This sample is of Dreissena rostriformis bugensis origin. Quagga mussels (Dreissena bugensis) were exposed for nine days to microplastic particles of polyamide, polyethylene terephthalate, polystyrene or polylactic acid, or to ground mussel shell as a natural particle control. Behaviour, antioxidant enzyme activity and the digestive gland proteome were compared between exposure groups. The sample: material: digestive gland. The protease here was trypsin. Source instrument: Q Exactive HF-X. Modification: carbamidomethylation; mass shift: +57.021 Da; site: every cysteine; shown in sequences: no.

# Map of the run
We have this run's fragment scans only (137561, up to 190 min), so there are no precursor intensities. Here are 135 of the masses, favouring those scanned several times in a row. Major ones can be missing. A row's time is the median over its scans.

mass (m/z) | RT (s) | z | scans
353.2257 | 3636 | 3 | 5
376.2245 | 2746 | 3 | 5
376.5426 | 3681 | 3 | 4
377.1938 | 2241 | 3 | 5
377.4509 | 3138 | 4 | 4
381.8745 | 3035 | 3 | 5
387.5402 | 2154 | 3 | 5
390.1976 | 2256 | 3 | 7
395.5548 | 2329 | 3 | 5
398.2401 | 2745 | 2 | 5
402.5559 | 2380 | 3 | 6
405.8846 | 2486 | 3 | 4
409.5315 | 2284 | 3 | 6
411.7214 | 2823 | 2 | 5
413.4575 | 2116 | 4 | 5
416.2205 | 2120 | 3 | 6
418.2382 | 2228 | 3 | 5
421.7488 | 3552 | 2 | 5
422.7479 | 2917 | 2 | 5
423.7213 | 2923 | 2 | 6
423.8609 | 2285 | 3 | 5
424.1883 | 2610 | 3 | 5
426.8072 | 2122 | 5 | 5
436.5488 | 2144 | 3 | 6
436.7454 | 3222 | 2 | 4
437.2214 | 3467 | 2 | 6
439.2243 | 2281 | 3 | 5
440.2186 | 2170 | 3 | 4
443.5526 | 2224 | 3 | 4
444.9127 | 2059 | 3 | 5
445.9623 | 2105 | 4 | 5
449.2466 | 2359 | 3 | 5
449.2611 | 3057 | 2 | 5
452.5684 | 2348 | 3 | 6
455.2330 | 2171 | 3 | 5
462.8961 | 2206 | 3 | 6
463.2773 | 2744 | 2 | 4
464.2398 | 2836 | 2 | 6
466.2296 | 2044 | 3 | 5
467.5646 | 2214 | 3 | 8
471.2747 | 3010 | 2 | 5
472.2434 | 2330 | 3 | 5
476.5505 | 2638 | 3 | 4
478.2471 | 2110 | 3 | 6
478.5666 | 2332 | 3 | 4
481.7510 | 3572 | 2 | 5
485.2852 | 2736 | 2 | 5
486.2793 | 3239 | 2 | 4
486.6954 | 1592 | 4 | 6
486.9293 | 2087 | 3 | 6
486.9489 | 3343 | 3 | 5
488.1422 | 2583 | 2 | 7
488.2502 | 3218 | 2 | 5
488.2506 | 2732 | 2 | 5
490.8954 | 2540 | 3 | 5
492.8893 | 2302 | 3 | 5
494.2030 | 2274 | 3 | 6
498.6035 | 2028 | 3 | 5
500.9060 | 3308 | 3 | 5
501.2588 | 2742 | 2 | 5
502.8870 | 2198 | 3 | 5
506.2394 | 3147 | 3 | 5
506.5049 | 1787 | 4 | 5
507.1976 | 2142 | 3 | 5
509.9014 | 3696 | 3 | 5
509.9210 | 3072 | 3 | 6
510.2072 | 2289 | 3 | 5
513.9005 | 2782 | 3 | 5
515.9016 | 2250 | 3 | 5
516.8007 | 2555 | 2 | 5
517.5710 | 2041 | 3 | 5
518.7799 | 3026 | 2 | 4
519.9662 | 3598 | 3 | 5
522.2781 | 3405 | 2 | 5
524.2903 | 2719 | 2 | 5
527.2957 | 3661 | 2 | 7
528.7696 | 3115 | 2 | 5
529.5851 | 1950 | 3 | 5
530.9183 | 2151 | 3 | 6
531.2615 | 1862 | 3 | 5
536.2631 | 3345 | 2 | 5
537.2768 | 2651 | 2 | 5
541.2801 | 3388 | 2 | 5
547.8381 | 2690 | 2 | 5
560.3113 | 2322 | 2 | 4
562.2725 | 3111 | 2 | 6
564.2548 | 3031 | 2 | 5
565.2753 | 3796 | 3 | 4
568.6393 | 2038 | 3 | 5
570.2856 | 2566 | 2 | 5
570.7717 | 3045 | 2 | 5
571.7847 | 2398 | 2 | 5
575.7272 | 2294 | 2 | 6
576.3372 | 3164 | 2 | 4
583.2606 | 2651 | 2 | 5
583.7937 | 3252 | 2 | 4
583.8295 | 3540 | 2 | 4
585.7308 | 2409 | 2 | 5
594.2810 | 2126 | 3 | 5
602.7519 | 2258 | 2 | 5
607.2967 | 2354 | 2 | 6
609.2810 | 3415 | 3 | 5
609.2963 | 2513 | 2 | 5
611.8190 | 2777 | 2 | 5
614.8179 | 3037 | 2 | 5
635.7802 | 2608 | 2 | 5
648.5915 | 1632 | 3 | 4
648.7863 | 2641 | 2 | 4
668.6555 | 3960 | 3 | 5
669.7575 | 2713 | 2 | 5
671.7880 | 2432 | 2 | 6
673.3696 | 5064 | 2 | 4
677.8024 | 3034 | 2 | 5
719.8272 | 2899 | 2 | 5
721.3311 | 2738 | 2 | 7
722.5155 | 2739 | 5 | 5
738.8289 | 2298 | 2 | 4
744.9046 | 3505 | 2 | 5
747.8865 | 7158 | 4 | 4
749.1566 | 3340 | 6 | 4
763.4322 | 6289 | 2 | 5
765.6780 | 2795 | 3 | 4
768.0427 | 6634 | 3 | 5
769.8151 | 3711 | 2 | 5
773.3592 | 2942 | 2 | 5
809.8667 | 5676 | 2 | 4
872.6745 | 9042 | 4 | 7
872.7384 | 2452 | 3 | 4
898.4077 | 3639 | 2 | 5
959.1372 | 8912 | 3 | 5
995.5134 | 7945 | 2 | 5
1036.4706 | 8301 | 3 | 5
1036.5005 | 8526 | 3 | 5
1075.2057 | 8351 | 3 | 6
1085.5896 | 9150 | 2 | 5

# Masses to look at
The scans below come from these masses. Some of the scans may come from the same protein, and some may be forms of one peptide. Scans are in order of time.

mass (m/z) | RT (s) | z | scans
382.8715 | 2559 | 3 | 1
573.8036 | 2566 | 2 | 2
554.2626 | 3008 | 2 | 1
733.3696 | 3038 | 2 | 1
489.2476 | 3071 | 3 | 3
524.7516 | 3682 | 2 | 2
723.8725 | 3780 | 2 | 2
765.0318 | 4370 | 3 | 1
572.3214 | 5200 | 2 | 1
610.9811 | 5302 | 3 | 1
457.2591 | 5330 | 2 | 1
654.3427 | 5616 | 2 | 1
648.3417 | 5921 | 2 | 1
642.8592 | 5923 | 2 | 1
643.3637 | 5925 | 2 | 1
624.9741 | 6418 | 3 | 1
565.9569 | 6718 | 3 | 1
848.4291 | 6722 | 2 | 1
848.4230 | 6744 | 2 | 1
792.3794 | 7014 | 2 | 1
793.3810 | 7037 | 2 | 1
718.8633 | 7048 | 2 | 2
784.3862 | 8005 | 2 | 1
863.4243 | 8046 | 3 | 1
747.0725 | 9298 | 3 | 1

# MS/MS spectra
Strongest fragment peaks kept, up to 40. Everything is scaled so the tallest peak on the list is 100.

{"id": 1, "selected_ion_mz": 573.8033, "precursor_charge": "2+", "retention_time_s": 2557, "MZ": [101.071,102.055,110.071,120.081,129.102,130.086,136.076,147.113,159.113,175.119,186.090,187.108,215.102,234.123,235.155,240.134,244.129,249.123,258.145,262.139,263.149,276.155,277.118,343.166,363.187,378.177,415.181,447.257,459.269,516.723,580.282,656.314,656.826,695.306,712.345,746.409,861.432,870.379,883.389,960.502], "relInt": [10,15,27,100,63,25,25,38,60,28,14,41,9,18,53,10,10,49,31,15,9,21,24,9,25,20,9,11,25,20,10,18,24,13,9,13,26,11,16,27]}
Suggested sequence: SVVDEAVDKGK
Conf.: almost certain
Labelled peaks: y1-H2O = 129.10, a2 = 159.11, b2 = 187.11, y1 = 147.11, y9 = 960.50, y8 = 861.43, y1-NH3 = 130.09, imm. E = 102.06, y7 = 746.41, y4 = 447.26, int VDEA = 415.18

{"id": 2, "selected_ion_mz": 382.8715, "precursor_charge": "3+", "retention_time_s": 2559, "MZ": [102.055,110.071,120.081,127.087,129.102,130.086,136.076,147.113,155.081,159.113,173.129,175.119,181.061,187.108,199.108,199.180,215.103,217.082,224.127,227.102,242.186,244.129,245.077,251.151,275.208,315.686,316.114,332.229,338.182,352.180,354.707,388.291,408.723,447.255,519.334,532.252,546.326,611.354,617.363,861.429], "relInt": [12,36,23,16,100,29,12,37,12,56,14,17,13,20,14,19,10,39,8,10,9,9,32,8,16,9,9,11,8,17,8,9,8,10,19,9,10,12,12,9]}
The same neutral mass as scan 1, in a different charge state and at about the same time. The peaks in common include that scan's b2, y1, y4 and y8.
Suggested sequence: SVVDEAVDKGK
Conf.: highly likely
Labelled peaks: y1-H2O = 129.10, a2 = 159.11, y1 = 147.11, y1-NH3 = 130.09, b2 = 187.11, y6 = 617.36, imm. E = 102.06, y3 = 332.23, y4 = 447.26, y5 = 546.33, y8 = 861.43, int DEA = 316.11

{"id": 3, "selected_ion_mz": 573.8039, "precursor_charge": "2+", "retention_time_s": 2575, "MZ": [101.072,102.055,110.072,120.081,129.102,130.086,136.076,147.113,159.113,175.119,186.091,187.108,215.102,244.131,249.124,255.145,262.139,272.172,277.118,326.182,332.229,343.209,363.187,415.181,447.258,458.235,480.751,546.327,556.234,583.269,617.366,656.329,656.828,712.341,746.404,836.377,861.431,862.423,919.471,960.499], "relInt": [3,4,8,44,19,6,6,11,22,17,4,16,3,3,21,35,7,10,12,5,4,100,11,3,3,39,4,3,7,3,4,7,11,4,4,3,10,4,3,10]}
The same neutral mass as scan 2, in a different charge state and at about the same time. The peaks in common include that scan's b2, y1, y3, y4, y5, y6 and y8.
Suggested sequence: SVVDEAVDKGK
Conf.: almost certain
Labelled peaks: a2 = 159.11, y1-H2O = 129.10, b2 = 187.11, y1 = 147.11, y8 = 861.43, y9 = 960.50, y1-NH3 = 130.09, imm. E = 102.06, y7 = 746.40, y9++ = 480.75, y3 = 332.23, y6 = 617.37, y5 = 546.33, b6-H2O = 583.27, y4 = 447.26, int VDEA = 415.18

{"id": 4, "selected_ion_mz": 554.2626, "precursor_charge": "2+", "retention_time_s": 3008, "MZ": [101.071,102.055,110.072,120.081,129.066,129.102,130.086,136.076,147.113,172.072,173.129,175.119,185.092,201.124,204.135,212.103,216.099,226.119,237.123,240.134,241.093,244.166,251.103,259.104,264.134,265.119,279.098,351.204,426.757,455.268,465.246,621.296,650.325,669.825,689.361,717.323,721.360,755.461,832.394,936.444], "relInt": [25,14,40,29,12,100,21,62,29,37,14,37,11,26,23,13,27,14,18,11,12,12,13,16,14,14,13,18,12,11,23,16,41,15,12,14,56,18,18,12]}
Suggested sequence: [Carbamyl]-GASQAGQNFGK
Conf.: highly likely
Labelled peaks: y1-H2O = 129.10, y7 = 721.36, y6 = 650.33, b2 = 172.07, imm. F = 120.08, y1 = 147.11, imm. Q = 101.07, y4 = 465.25, y2 = 204.14, y1-NH3 = 130.09, y3 = 351.20, y8-NH3 = 832.39, b3 = 259.10, b3-H2O = 241.09, y9 = 936.44

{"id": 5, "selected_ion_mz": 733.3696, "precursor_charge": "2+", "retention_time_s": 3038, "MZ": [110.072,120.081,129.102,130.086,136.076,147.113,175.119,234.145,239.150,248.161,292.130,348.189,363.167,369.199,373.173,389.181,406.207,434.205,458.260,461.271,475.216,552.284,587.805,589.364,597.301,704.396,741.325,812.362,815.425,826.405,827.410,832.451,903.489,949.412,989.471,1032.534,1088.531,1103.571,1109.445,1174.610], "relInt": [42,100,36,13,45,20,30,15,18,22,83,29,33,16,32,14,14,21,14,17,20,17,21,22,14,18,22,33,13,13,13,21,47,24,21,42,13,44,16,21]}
Suggested sequence: SGFAAEAQDKINSK
Conf.: almost certain
Labelled peaks: imm. F = 120.08, b3 = 292.13, y8 = 903.49, y10 = 1103.57, y9 = 1032.53, y1-H2O = 129.10, b4 = 363.17, y3 = 348.19, y5 = 589.36, b5 = 434.21, y7 = 832.45, y11 = 1174.61, y11++ = 587.81, y1 = 147.11, y6 = 704.40, y10++ = 552.28, y4 = 461.27, y2 = 234.15, a5 = 406.21, y1-NH3 = 130.09, y7-NH3 = 815.43

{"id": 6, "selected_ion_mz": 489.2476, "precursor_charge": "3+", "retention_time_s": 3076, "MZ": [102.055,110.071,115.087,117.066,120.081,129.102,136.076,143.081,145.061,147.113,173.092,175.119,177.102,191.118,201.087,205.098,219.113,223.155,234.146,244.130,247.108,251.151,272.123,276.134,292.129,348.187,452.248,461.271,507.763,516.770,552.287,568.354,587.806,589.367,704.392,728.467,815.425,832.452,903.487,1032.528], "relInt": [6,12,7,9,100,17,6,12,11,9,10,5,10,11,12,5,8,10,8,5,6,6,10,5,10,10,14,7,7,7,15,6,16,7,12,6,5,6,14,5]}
Same neutral mass as scan 5, at another charge. Recurring here: that scan's y4, y5, y6, y7, y8, y9, y10++ and y11++.
Suggested sequence: SGFAAEAQDKINSK
Conf.: almost certain
Labelled peaks: imm. F = 120.08, y1-H2O = 129.10, y11++ = 587.81, y10++ = 552.29, y8 = 903.49, y8++ = 452.25, int AE = 201.09, int AA = 143.08, y6 = 704.39, b2 = 145.06, int FA-CO = 191.12, y3 = 348.19, int AAE = 272.12, int AE-CO = 173.09, b3 = 292.13, int GF-CO = 177.10, y1 = 147.11, a2 = 117.07, y2 = 234.15, int FA = 219.11, y4 = 461.27, y5 = 589.37, int AA-CO = 115.09, y9-H2O++ = 507.76, y9++ = 516.77, imm. E = 102.06, y7 = 832.45, int GF = 205.10, y7-NH3 = 815.43, int DK = 244.13, y9 = 1032.53, int GFA = 276.13

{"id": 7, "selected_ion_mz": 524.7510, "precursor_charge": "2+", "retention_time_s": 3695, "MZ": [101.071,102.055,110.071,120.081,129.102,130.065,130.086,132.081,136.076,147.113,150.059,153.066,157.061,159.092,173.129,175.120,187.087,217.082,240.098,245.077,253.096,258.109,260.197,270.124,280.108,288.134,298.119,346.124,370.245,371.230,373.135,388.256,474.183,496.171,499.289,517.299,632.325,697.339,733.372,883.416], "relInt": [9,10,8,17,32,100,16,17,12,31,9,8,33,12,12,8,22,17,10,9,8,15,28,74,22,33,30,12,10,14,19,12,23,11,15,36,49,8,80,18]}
Suggested sequence: EWTDEQLK
Conf.: almost certain
Labelled peaks: y6 = 733.37, y5 = 632.33, y4 = 517.30, a2 = 288.13, y1-H2O = 129.10, y1 = 147.11, b2-H2O = 298.12, y2 = 260.20, int TDEQ = 474.18, int DEQ = 373.14, int TD = 217.08, y1-NH3 = 130.09, y4-H2O = 499.29, int EQ = 258.11, y3-NH3 = 371.23, int TDE = 346.12, y3 = 388.26, imm. W = 159.09, a1 = 102.06, int EQ-H2O = 240.10, y3-H2O = 370.25, imm. Q = 101.07, int DE = 245.08

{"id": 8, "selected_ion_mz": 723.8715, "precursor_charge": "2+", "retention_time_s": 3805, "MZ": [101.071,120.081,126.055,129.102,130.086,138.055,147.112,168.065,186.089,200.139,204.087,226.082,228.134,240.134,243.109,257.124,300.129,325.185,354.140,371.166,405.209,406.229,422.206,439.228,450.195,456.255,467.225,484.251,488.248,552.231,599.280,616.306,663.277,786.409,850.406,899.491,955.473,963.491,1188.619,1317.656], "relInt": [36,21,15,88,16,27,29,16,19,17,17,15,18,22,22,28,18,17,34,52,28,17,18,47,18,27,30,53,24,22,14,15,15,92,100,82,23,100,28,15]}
Suggested sequence: AGQNIIGLQM[Oxidation]GSNK
Conf.: highly likely
Labelled peaks: y8 = 850.41, y9 = 963.49, y8-CH4SO = 786.41, y1-H2O = 129.10, y9-CH4SO = 899.49, b5 = 484.25, b4 = 371.17, a2 = 101.07, b4-NH3 = 354.14, b5-NH3 = 467.23, y1 = 147.11, y4 = 405.21, b3 = 257.12, a5 = 456.26, y5-CH4SO = 488.25, int QN = 243.11, int GQ = 186.09, int GQN = 300.13, int NI = 228.13, int NI-CO = 200.14, y1-NH3 = 130.09, y6-NH3 = 663.28, y6-CH4SO = 616.31

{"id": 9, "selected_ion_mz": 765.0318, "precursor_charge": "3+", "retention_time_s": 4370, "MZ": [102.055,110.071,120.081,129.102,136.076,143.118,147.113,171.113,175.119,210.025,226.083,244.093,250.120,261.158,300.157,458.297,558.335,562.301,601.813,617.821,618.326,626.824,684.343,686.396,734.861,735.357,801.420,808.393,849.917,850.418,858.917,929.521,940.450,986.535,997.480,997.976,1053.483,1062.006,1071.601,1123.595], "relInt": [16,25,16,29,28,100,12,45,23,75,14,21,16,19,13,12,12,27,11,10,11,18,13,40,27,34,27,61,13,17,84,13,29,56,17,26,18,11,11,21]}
Suggested sequence: GLENYTFTDEHGKDQGLNVR
Conf.: almost certain
Labelled peaks: a2 = 143.12, y15++ = 858.92, y14++ = 808.39, y9 = 986.54, b2 = 171.11, y6 = 686.40, y13++ isotope = 735.36, y16++ = 940.45, imm. Y = 136.08, y10++ = 562.30, y13++ = 734.86, y7 = 801.42, y17++ isotope = 997.98, imm. H = 110.07, y1 = 175.12, y10 = 1123.60, int EN = 244.09, y18-NH3++ = 1053.48, y11++ = 626.82, y15-H2O++ isotope = 850.42, y17++ = 997.48, imm. F = 120.08, imm. E = 102.06, int EN-H2O = 226.08, y12++ = 684.34, b3 = 300.16, y15-H2O++ = 849.92, y8 = 929.52, y5 = 558.34, y11-H2O++ isotope = 618.33, y18++ = 1062.01, y11-H2O++ = 617.82

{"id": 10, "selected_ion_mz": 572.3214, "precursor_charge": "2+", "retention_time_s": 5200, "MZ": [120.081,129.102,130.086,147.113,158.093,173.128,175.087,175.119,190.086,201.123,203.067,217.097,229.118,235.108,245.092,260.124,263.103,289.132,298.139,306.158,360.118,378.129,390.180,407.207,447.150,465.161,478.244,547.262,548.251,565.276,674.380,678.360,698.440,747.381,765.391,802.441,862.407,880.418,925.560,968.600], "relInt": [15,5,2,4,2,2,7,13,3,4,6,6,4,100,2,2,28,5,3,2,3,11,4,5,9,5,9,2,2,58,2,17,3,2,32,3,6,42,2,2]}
Suggested sequence: IDLGAAASQLGK
Conf.: highly likely
Labelled peaks: y1-H2O = 129.10, a2 = 201.12, y1 = 147.11, b2 = 229.12, y9 = 802.44, y7 = 674.38, y1-NH3 = 130.09
Likely interfering peptide: DFDSISATMR, charge 2, m/z 571.76; its peaks: y1 = 175.12, b2 = 263.10, y2 = 306.16, b3 = 378.13, y3 = 407.21, b4 = 465.16, y4 = 478.24, y5 = 565.28, y6 = 678.36, y7 = 765.39, y8 = 880.42

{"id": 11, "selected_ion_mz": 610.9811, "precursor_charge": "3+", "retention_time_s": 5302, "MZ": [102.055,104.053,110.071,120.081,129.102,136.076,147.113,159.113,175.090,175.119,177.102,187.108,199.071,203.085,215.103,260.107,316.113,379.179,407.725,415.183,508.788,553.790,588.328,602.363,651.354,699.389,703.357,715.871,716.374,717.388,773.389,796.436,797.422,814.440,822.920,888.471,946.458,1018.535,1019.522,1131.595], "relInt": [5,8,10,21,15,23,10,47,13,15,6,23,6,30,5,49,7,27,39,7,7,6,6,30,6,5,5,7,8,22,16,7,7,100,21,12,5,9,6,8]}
Relative to scan 3, the neutral mass is about 684.33 Da heavier. The peaks in common include scan 3's b2. Shifted by that mass, divided by the ion's charge: that scan's y4 to 1131.60 (y9 here), y9++ to 822.92 (y14++ here).
Suggested sequence: SVVDEAVDKGKDIWNR
Conf.: almost certain
Labelled peaks: a2 = 159.11, b2 = 187.11, y14++ = 822.92, y13++ = 773.39, y1 = 175.12, y7 = 888.47, y9 = 1131.60, y12++ isotope = 716.37, y12++ = 715.87, int VDEA = 415.18, int DEA = 316.11, y8++ = 508.79, y11++ = 651.35, y4 = 588.33, imm. E = 102.06, y5 = 703.36

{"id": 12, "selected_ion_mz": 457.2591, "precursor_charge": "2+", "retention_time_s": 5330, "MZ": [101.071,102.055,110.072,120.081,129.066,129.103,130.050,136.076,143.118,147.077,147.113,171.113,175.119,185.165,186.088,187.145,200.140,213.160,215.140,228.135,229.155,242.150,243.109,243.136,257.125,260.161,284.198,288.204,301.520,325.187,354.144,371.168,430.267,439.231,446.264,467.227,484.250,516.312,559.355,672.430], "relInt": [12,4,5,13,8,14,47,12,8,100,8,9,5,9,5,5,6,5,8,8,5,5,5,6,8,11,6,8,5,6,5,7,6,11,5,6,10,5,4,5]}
Against scan 8, this peptide measures about 533.22 Da lighter. The peaks in common include scan 8's b3, b4 and b5. Moved by the same mass: scan 8's y9 to 430.27 (y4 here).
Suggested sequence: AGQNIIGLQ
Conf.: almost certain
Labelled peaks: y1 = 147.08, y1-NH3 = 130.05, a2 = 101.07, y2 = 260.16, b5 = 484.25, int IG = 171.11, b3 = 257.13, int NI = 228.14, b2 = 129.07, int IG-CO = 143.12, b4 = 371.17, int NI-CO = 200.14, y4 = 430.27, y2-NH3 = 243.14, b5-NH3 = 467.23, int IIG = 284.20, int QN = 243.11, y2-H2O = 242.15, int GQ = 186.09, b4-NH3 = 354.14

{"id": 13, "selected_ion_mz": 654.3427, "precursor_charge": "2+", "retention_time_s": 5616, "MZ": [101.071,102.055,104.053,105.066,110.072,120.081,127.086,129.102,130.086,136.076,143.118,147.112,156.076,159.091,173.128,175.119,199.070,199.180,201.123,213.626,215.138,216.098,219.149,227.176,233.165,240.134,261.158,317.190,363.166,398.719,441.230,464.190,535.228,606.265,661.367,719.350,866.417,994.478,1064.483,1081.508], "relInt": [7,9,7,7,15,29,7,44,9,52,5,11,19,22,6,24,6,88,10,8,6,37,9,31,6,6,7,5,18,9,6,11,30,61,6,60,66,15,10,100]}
Suggested sequence: LISQFLAACER
Conf.: almost certain
Labelled peaks: y9 = 1081.51, a2 = 199.18, y7 = 866.42, y5 = 606.27, y6 = 719.35, int SQ = 216.10, b2 = 227.18, y4 = 535.23, imm. F = 120.08, y1 = 175.12, int SQF = 363.17, y8 = 994.48, y3 = 464.19, int IS = 201.12, y9-NH3 = 1064.48, imm. E = 102.06, imm. Q = 101.07, int FL = 261.16, int FL-CO = 233.17, int IS-CO = 173.13

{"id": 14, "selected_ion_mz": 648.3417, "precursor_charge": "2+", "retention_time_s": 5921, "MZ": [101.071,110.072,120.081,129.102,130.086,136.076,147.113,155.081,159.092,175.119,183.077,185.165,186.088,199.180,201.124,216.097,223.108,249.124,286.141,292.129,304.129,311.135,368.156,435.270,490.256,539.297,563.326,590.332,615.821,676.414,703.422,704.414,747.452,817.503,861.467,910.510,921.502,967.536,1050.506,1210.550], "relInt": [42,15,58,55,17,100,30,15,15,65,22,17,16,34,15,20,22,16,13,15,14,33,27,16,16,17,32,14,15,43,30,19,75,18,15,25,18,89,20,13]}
Suggested sequence: EAQGYAIQFIR
Conf.: almost certain
Labelled peaks: imm. Y = 136.08, y8 = 967.54, y6 = 747.45, y1 = 175.12, imm. F = 120.08, y5 = 676.41, imm. Q = 101.07, b3-H2O = 311.14, y4 = 563.33, b4-H2O = 368.16, y7 = 910.51, b2-H2O = 183.08, int QG = 186.09, y3 = 435.27, int GYA = 292.13

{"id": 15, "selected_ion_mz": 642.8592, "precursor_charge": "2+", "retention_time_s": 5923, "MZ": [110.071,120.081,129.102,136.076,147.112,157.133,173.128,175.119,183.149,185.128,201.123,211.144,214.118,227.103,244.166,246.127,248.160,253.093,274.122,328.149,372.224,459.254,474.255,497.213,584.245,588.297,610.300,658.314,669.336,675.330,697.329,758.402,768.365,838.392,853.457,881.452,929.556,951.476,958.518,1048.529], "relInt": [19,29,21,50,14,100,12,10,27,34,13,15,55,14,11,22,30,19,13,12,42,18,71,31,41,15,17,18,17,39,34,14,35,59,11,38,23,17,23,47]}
Suggested sequence: VNISLDALSPAGK
Conf.: highly likely
Labelled peaks: b2 = 214.12, y4 = 372.22, y10 = 958.52, y1-H2O = 129.10, y5 = 459.25, y1 = 147.11, y8 = 758.40

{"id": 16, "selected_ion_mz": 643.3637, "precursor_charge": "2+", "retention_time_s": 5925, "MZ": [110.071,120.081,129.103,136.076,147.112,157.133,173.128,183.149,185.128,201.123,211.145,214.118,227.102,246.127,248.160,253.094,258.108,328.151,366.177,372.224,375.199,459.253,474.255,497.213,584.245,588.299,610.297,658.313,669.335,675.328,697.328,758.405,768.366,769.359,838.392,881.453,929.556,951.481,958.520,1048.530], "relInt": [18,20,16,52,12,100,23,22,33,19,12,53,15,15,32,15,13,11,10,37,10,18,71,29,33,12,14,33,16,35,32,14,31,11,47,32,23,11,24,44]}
Suggested sequence: VNISLDALSPAGK selected as M+1
Conf.: highly likely
Labelled peaks: b2 = 214.12, y4 = 372.22, y10 = 958.52, y5 = 459.25, y1-H2O = 129.10, y8 = 758.41, y1 = 147.11

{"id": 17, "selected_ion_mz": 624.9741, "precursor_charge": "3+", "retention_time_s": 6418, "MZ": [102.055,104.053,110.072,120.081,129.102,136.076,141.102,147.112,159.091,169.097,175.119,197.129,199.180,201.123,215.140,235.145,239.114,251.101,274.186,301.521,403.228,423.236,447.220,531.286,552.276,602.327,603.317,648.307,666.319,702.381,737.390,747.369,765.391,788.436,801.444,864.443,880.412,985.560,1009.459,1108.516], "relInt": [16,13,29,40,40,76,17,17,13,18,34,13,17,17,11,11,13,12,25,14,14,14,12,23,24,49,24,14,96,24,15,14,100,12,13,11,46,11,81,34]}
Suggested sequence: not identified

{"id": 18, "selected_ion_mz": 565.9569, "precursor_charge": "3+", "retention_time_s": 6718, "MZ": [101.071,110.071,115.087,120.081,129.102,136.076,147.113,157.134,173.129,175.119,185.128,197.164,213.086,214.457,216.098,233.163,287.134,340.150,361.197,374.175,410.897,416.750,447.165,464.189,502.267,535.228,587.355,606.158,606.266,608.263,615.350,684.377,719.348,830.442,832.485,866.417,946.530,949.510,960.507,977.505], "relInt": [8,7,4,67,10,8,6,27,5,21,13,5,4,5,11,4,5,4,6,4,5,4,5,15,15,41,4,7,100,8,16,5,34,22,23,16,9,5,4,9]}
Relative to scan 13, the neutral mass is about 388.18 Da heavier. Shared peaks include that scan's y1, y3, y4, y5, y6 and y7. Shifted by that mass: that scan's b2 to 615.35 (b5 here).
Suggested sequence: KMELISQFLAACER
Conf.: almost certain
Labelled peaks: y5 = 606.27, imm. F = 120.08, y4 = 535.23, y6 = 719.35, int LA-CO = 157.13, b7 = 830.44, y1 = 175.12, b5 = 615.35, y7 = 866.42, b4 = 502.27, y3 = 464.19, int LA = 185.13, int SQ = 216.10, b8 = 977.51, imm. Q = 101.07, b6-H2O = 684.38, y3-NH3 = 447.17, y2-NH3 = 287.13, a8 = 949.51, a5 = 587.36, int MEL = 374.18

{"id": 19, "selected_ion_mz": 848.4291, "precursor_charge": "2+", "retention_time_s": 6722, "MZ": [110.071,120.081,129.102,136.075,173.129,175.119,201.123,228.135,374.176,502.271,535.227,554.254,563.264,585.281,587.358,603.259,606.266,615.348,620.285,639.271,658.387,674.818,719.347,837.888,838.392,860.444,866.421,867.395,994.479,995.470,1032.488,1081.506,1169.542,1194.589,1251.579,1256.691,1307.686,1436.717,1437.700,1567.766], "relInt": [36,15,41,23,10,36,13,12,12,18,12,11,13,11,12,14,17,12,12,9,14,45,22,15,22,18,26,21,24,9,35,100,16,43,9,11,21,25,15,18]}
Same neutral mass as scan 18, at another charge and at about the same time. The peaks in common include that scan's b4, b5, y1, y4, y5, y6 and y7.
Suggested sequence: KMELISQFLAACER
Conf.: almost certain
Labelled peaks: y9 = 1081.51, y10 = 1194.59, y1 = 175.12, y7 = 866.42, y12 = 1436.72, y8 = 994.48, y6 = 719.35, y11 = 1307.69, y13 = 1567.77, b4 = 502.27, y5 = 606.27, imm. F = 120.08, int IS = 201.12, int MEL = 374.18, y4 = 535.23, a5 = 587.36, b5 = 615.35, int IS-CO = 173.13

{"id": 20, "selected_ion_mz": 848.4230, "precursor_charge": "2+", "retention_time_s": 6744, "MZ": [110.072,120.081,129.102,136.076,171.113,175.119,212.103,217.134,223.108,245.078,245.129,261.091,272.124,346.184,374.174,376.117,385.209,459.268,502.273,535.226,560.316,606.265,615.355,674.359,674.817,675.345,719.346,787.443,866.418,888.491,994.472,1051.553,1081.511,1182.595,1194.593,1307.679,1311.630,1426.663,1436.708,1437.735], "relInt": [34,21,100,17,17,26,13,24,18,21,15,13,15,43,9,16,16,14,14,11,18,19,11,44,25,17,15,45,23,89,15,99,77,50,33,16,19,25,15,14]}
Same precursor as scan 19 and at about the same time. Shared peaks include scan 19's y5, y6, y7, y8, y9, y10, y11 and y12.
Suggested sequence: KMELISQFLAACER
Conf.: highly likely
Labelled peaks: y9 = 1081.51, y10 = 1194.59, y1 = 175.12, y7 = 866.42, imm. F = 120.08, y5 = 606.27, y11 = 1307.68, y8 = 994.47, y12 = 1436.71, y6 = 719.35, b4 = 502.27, b5 = 615.36, y4 = 535.23, int MEL = 374.17

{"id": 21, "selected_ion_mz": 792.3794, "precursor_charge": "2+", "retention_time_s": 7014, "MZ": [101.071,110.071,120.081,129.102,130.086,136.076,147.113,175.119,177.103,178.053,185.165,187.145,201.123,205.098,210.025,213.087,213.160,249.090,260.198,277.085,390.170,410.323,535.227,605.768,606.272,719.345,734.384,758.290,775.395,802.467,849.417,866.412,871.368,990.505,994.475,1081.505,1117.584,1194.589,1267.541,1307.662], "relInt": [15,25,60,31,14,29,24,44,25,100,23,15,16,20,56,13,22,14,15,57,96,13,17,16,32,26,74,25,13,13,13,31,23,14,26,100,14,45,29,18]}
Compared with scan 20, the neutral mass is about 112.09 Da lighter. Shared peaks include that scan's y4, y5, y6, y7, y8, y9, y10 and y11.
Suggested sequence: M[Oxidation]ELISQFLAACER
Conf.: almost certain
Labelled peaks: y9 = 1081.51, b3 = 390.17, imm. F = 120.08, b2 = 277.09, y10 = 1194.59, y1 = 175.12, y5 = 606.27, y7 = 866.41, y8 = 994.48, y6 = 719.35, y11 = 1307.66, y4 = 535.23, int IS = 201.12, imm. Q = 101.07, a2 = 249.09, b2-CH4SO = 213.09

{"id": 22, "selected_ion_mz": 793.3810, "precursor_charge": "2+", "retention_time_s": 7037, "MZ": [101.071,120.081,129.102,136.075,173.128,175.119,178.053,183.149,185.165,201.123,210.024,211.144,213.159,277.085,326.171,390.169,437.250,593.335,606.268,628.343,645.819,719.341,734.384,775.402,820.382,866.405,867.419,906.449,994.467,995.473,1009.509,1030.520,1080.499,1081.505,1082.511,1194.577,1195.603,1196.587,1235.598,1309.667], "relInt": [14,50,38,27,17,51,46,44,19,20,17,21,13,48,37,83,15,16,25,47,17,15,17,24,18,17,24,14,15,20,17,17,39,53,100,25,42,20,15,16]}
Suggested sequence: M[Oxidation]ELISQFLAACER selected as M+2
Conf.: almost certain
Labelled peaks: y9 isotope = 1082.51, b3 = 390.17, y9 = 1081.51, y1 = 175.12, imm. F = 120.08, b2 = 277.09, b3-CH4SO = 326.17, y5 = 606.27, y10 = 1194.58, y8 isotope = 995.47, y11-NH3++ = 645.82, y7 = 866.41, y6 = 719.34, y8 = 994.47, imm. Q = 101.07

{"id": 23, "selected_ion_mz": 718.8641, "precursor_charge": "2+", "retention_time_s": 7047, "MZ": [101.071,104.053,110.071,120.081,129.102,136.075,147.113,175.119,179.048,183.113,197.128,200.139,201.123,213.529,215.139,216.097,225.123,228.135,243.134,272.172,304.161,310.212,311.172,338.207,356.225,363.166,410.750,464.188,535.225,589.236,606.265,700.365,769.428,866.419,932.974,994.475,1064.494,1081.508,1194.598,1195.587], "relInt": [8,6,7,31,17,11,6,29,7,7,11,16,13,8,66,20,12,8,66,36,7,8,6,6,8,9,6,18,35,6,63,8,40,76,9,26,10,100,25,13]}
Relative to scan 13, the neutral mass is about 129.04 Da heavier. The peaks in common include that scan's y1, y3, y4, y5, y7, y8 and y9.
Suggested sequence: ELISQFLAACER
Conf.: almost certain
Labelled peaks: y9 = 1081.51, y7 = 866.42, a2 = 215.14, b2 = 243.13, y5 = 606.27, y4 = 535.23, imm. F = 120.08, y1 = 175.12, y8 = 994.48, y10 = 1194.60, int SQ = 216.10, y3 = 464.19, int IS = 201.12, b2-H2O = 225.12, y9-NH3 = 1064.49, int SQF = 363.17, imm. Q = 101.07, b6-H2O = 700.37, int IS-H2O = 183.11, y2 = 304.16, b3-H2O = 338.21, y5-NH3 = 589.24

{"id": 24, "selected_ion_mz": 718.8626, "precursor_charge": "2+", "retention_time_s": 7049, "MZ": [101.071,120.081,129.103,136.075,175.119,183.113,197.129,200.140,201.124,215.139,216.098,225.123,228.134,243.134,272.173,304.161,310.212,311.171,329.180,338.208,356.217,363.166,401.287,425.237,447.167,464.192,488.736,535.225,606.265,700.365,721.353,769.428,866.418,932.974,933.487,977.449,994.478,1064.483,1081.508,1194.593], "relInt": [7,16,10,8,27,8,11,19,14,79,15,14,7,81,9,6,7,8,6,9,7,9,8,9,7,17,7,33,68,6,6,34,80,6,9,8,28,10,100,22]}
Same precursor as scan 23 and at about the same time. Shared peaks include scan 23's y2, y3, y4, y5, y7, y8, y9 and y10.
Suggested sequence: ELISQFLAACER
Conf.: almost certain
Labelled peaks: y9 = 1081.51, b2 = 243.13, y7 = 866.42, a2 = 215.14, y5 = 606.27, y4 = 535.23, y8 = 994.48, y1 = 175.12, y10 = 1194.59, y3 = 464.19, imm. F = 120.08, int SQ = 216.10, b2-H2O = 225.12, int IS = 201.12, y9-NH3 = 1064.48, int SQF = 363.17, b3-H2O = 338.21, b4-H2O = 425.24, int IS-H2O = 183.11, y8-NH3 = 977.45, int ISQ-H2O = 311.17, y8-H2O++ = 488.74, imm. Q = 101.07, y3-NH3 = 447.17, b3 = 356.22, b6-H2O = 700.37, int ISQ = 329.18, y2 = 304.16

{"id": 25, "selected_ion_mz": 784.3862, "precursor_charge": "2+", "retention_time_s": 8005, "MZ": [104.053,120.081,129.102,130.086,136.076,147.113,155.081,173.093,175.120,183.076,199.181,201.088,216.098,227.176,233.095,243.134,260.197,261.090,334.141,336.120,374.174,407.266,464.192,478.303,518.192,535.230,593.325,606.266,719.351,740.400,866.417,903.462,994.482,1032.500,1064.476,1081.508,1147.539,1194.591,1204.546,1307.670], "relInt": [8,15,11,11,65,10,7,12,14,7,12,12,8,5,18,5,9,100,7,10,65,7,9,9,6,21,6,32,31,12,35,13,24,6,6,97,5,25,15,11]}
Against scan 21, this peptide measures about 15.99 Da lighter. Recurring here: that scan's y4, y5, y6, y7, y8, y9, y10 and y11. Shifted by that mass: that scan's b3 to 374.17.
Suggested sequence: MELISQFLAACER
Conf.: almost certain
Labelled peaks: b2 = 261.09, y9 = 1081.51, b3 = 374.17, y7 = 866.42, y5 = 606.27, y6 = 719.35, y10 = 1194.59, y8 = 994.48, y4 = 535.23, a2 = 233.10, imm. F = 120.08, y1 = 175.12, int LI-CO = 199.18, y11 = 1307.67, y3 = 464.19, int SQ = 216.10, imm. M = 104.05, y9-NH3 = 1064.48, int EL = 243.13, int LI = 227.18

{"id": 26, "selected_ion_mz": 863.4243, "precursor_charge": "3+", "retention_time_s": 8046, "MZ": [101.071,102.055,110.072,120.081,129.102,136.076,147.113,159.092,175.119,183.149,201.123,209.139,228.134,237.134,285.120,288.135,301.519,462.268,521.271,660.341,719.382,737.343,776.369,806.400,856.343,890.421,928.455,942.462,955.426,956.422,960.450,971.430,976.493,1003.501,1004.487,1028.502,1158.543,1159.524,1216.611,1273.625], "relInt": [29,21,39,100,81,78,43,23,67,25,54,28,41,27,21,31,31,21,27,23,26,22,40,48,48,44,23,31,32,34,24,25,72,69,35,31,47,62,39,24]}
Suggested sequence: none found

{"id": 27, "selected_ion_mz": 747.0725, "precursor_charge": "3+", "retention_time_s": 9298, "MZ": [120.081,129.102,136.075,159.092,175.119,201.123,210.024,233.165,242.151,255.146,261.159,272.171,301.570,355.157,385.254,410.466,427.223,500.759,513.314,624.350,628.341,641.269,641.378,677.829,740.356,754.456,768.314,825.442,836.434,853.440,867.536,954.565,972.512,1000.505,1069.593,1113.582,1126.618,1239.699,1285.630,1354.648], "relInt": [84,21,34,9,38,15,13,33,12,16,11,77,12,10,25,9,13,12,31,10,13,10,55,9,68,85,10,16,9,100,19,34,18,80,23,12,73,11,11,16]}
Suggested sequence: EREPEVIFIGDSILQQLPR
Conf.: almost certain
Labelled peaks: b7 = 853.44, y6 = 754.46, imm. F = 120.08, b8 = 1000.51, y2 = 272.17, y10 = 1126.62, b6 = 740.36, y5 = 641.38, y1 = 175.12, y8 = 954.57, int IF-CO = 233.17, y4 = 513.31, y3 = 385.25, y9 = 1069.59, y7 = 867.54, a8 = 972.51, a7 = 825.44, b12-H2O = 1354.65, y2-NH3 = 255.15, int SI = 201.12, b7++ = 427.22, int LQ = 242.15, b9 = 1113.58, b8++ = 500.76, int IF = 261.16, y11 = 1239.70, b11 = 1285.63, y5-NH3 = 624.35, b12-H2O++ = 677.83

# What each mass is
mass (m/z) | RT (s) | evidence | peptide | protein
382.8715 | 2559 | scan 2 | SVVDEAVDKGK | ENTH domain-containing protein (A0A9D4EZY4)
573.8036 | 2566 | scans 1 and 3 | SVVDEAVDKGK | ENTH domain-containing protein (A0A9D4EZY4)
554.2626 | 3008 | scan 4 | [Carbamyl]-GASQAGQNFGK | Transgelin (A0A9D4CG07)
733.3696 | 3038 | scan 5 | SGFAAEAQDKINSK | Transgelin (A0A9D4CG07)
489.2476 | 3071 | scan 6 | SGFAAEAQDKINSK | Transgelin (A0A9D4CG07)
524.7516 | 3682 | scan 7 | EWTDEQLK | Transgelin (A0A9D4CG07)
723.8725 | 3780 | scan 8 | AGQNIIGLQM[Oxidation]GSNK | Transgelin (A0A9D4CG07)
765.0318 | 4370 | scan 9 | GLENYTFTDEHGKDQGLNVR | ENTH domain-containing protein (A0A9D4EZY4)
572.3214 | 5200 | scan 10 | IDLGAAASQLGK | ENTH domain-containing protein (A0A9D4EZY4)
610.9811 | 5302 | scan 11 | SVVDEAVDKGKDIWNR | ENTH domain-containing protein (A0A9D4EZY4)
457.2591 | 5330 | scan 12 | AGQNIIGLQ | Transgelin (A0A9D4CG07)
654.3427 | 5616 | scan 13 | LISQFLAACER | Transgelin (A0A9D4CG07)
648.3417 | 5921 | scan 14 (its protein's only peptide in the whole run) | EAQGYAIQFIR | Alpha/beta hydrolase fold-3 domain-containing protein (A0A9D4KZ20) (rests on one peptide)
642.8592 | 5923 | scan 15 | VNISLDALSPAGK | ENTH domain-containing protein (A0A9D4EZY4)
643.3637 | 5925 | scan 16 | VNISLDALSPAGK selected as M+1 | ENTH domain-containing protein (A0A9D4EZY4)
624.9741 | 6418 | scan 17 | unlabelled | -
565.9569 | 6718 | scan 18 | KMELISQFLAACER | Transgelin (A0A9D4CG07)
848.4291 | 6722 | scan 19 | KMELISQFLAACER | Transgelin (A0A9D4CG07)
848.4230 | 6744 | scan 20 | KMELISQFLAACER | Transgelin (A0A9D4CG07)
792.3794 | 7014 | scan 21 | M[Oxidation]ELISQFLAACER | Transgelin (A0A9D4CG07)
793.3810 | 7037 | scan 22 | M[Oxidation]ELISQFLAACER selected as M+2 | Transgelin (A0A9D4CG07)
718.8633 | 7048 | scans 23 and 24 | ELISQFLAACER | Transgelin (A0A9D4CG07)
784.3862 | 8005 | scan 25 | MELISQFLAACER | Transgelin (A0A9D4CG07)
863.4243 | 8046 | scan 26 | unlabelled | -
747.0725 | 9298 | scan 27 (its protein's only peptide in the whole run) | EREPEVIFIGDSILQQLPR | SGNH hydrolase-type esterase domain-containing protein (A0A9D4BG94) (rests on one peptide)

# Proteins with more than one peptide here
- Scans 1, 2, 3, 9, 10, 11, 15 and 16: 5 peptides of ENTH domain-containing protein (DPMN_167472, A0A9D4EZY4, Dreissena polymorpha). These scans cover residues 107-126, 198-213, 289-300 and 583-595 of its 703 residues.
- Scans 4, 5, 6, 7, 8, 12, 13, 18, 19, 20, 21, 22, 23, 24 and 25: 9 peptides of Transgelin (DPMN_050046, A0A9D4CG07, Dreissena polymorpha). These scans cover residues 8-21, 88-101 and 154-186 of its 192 residues.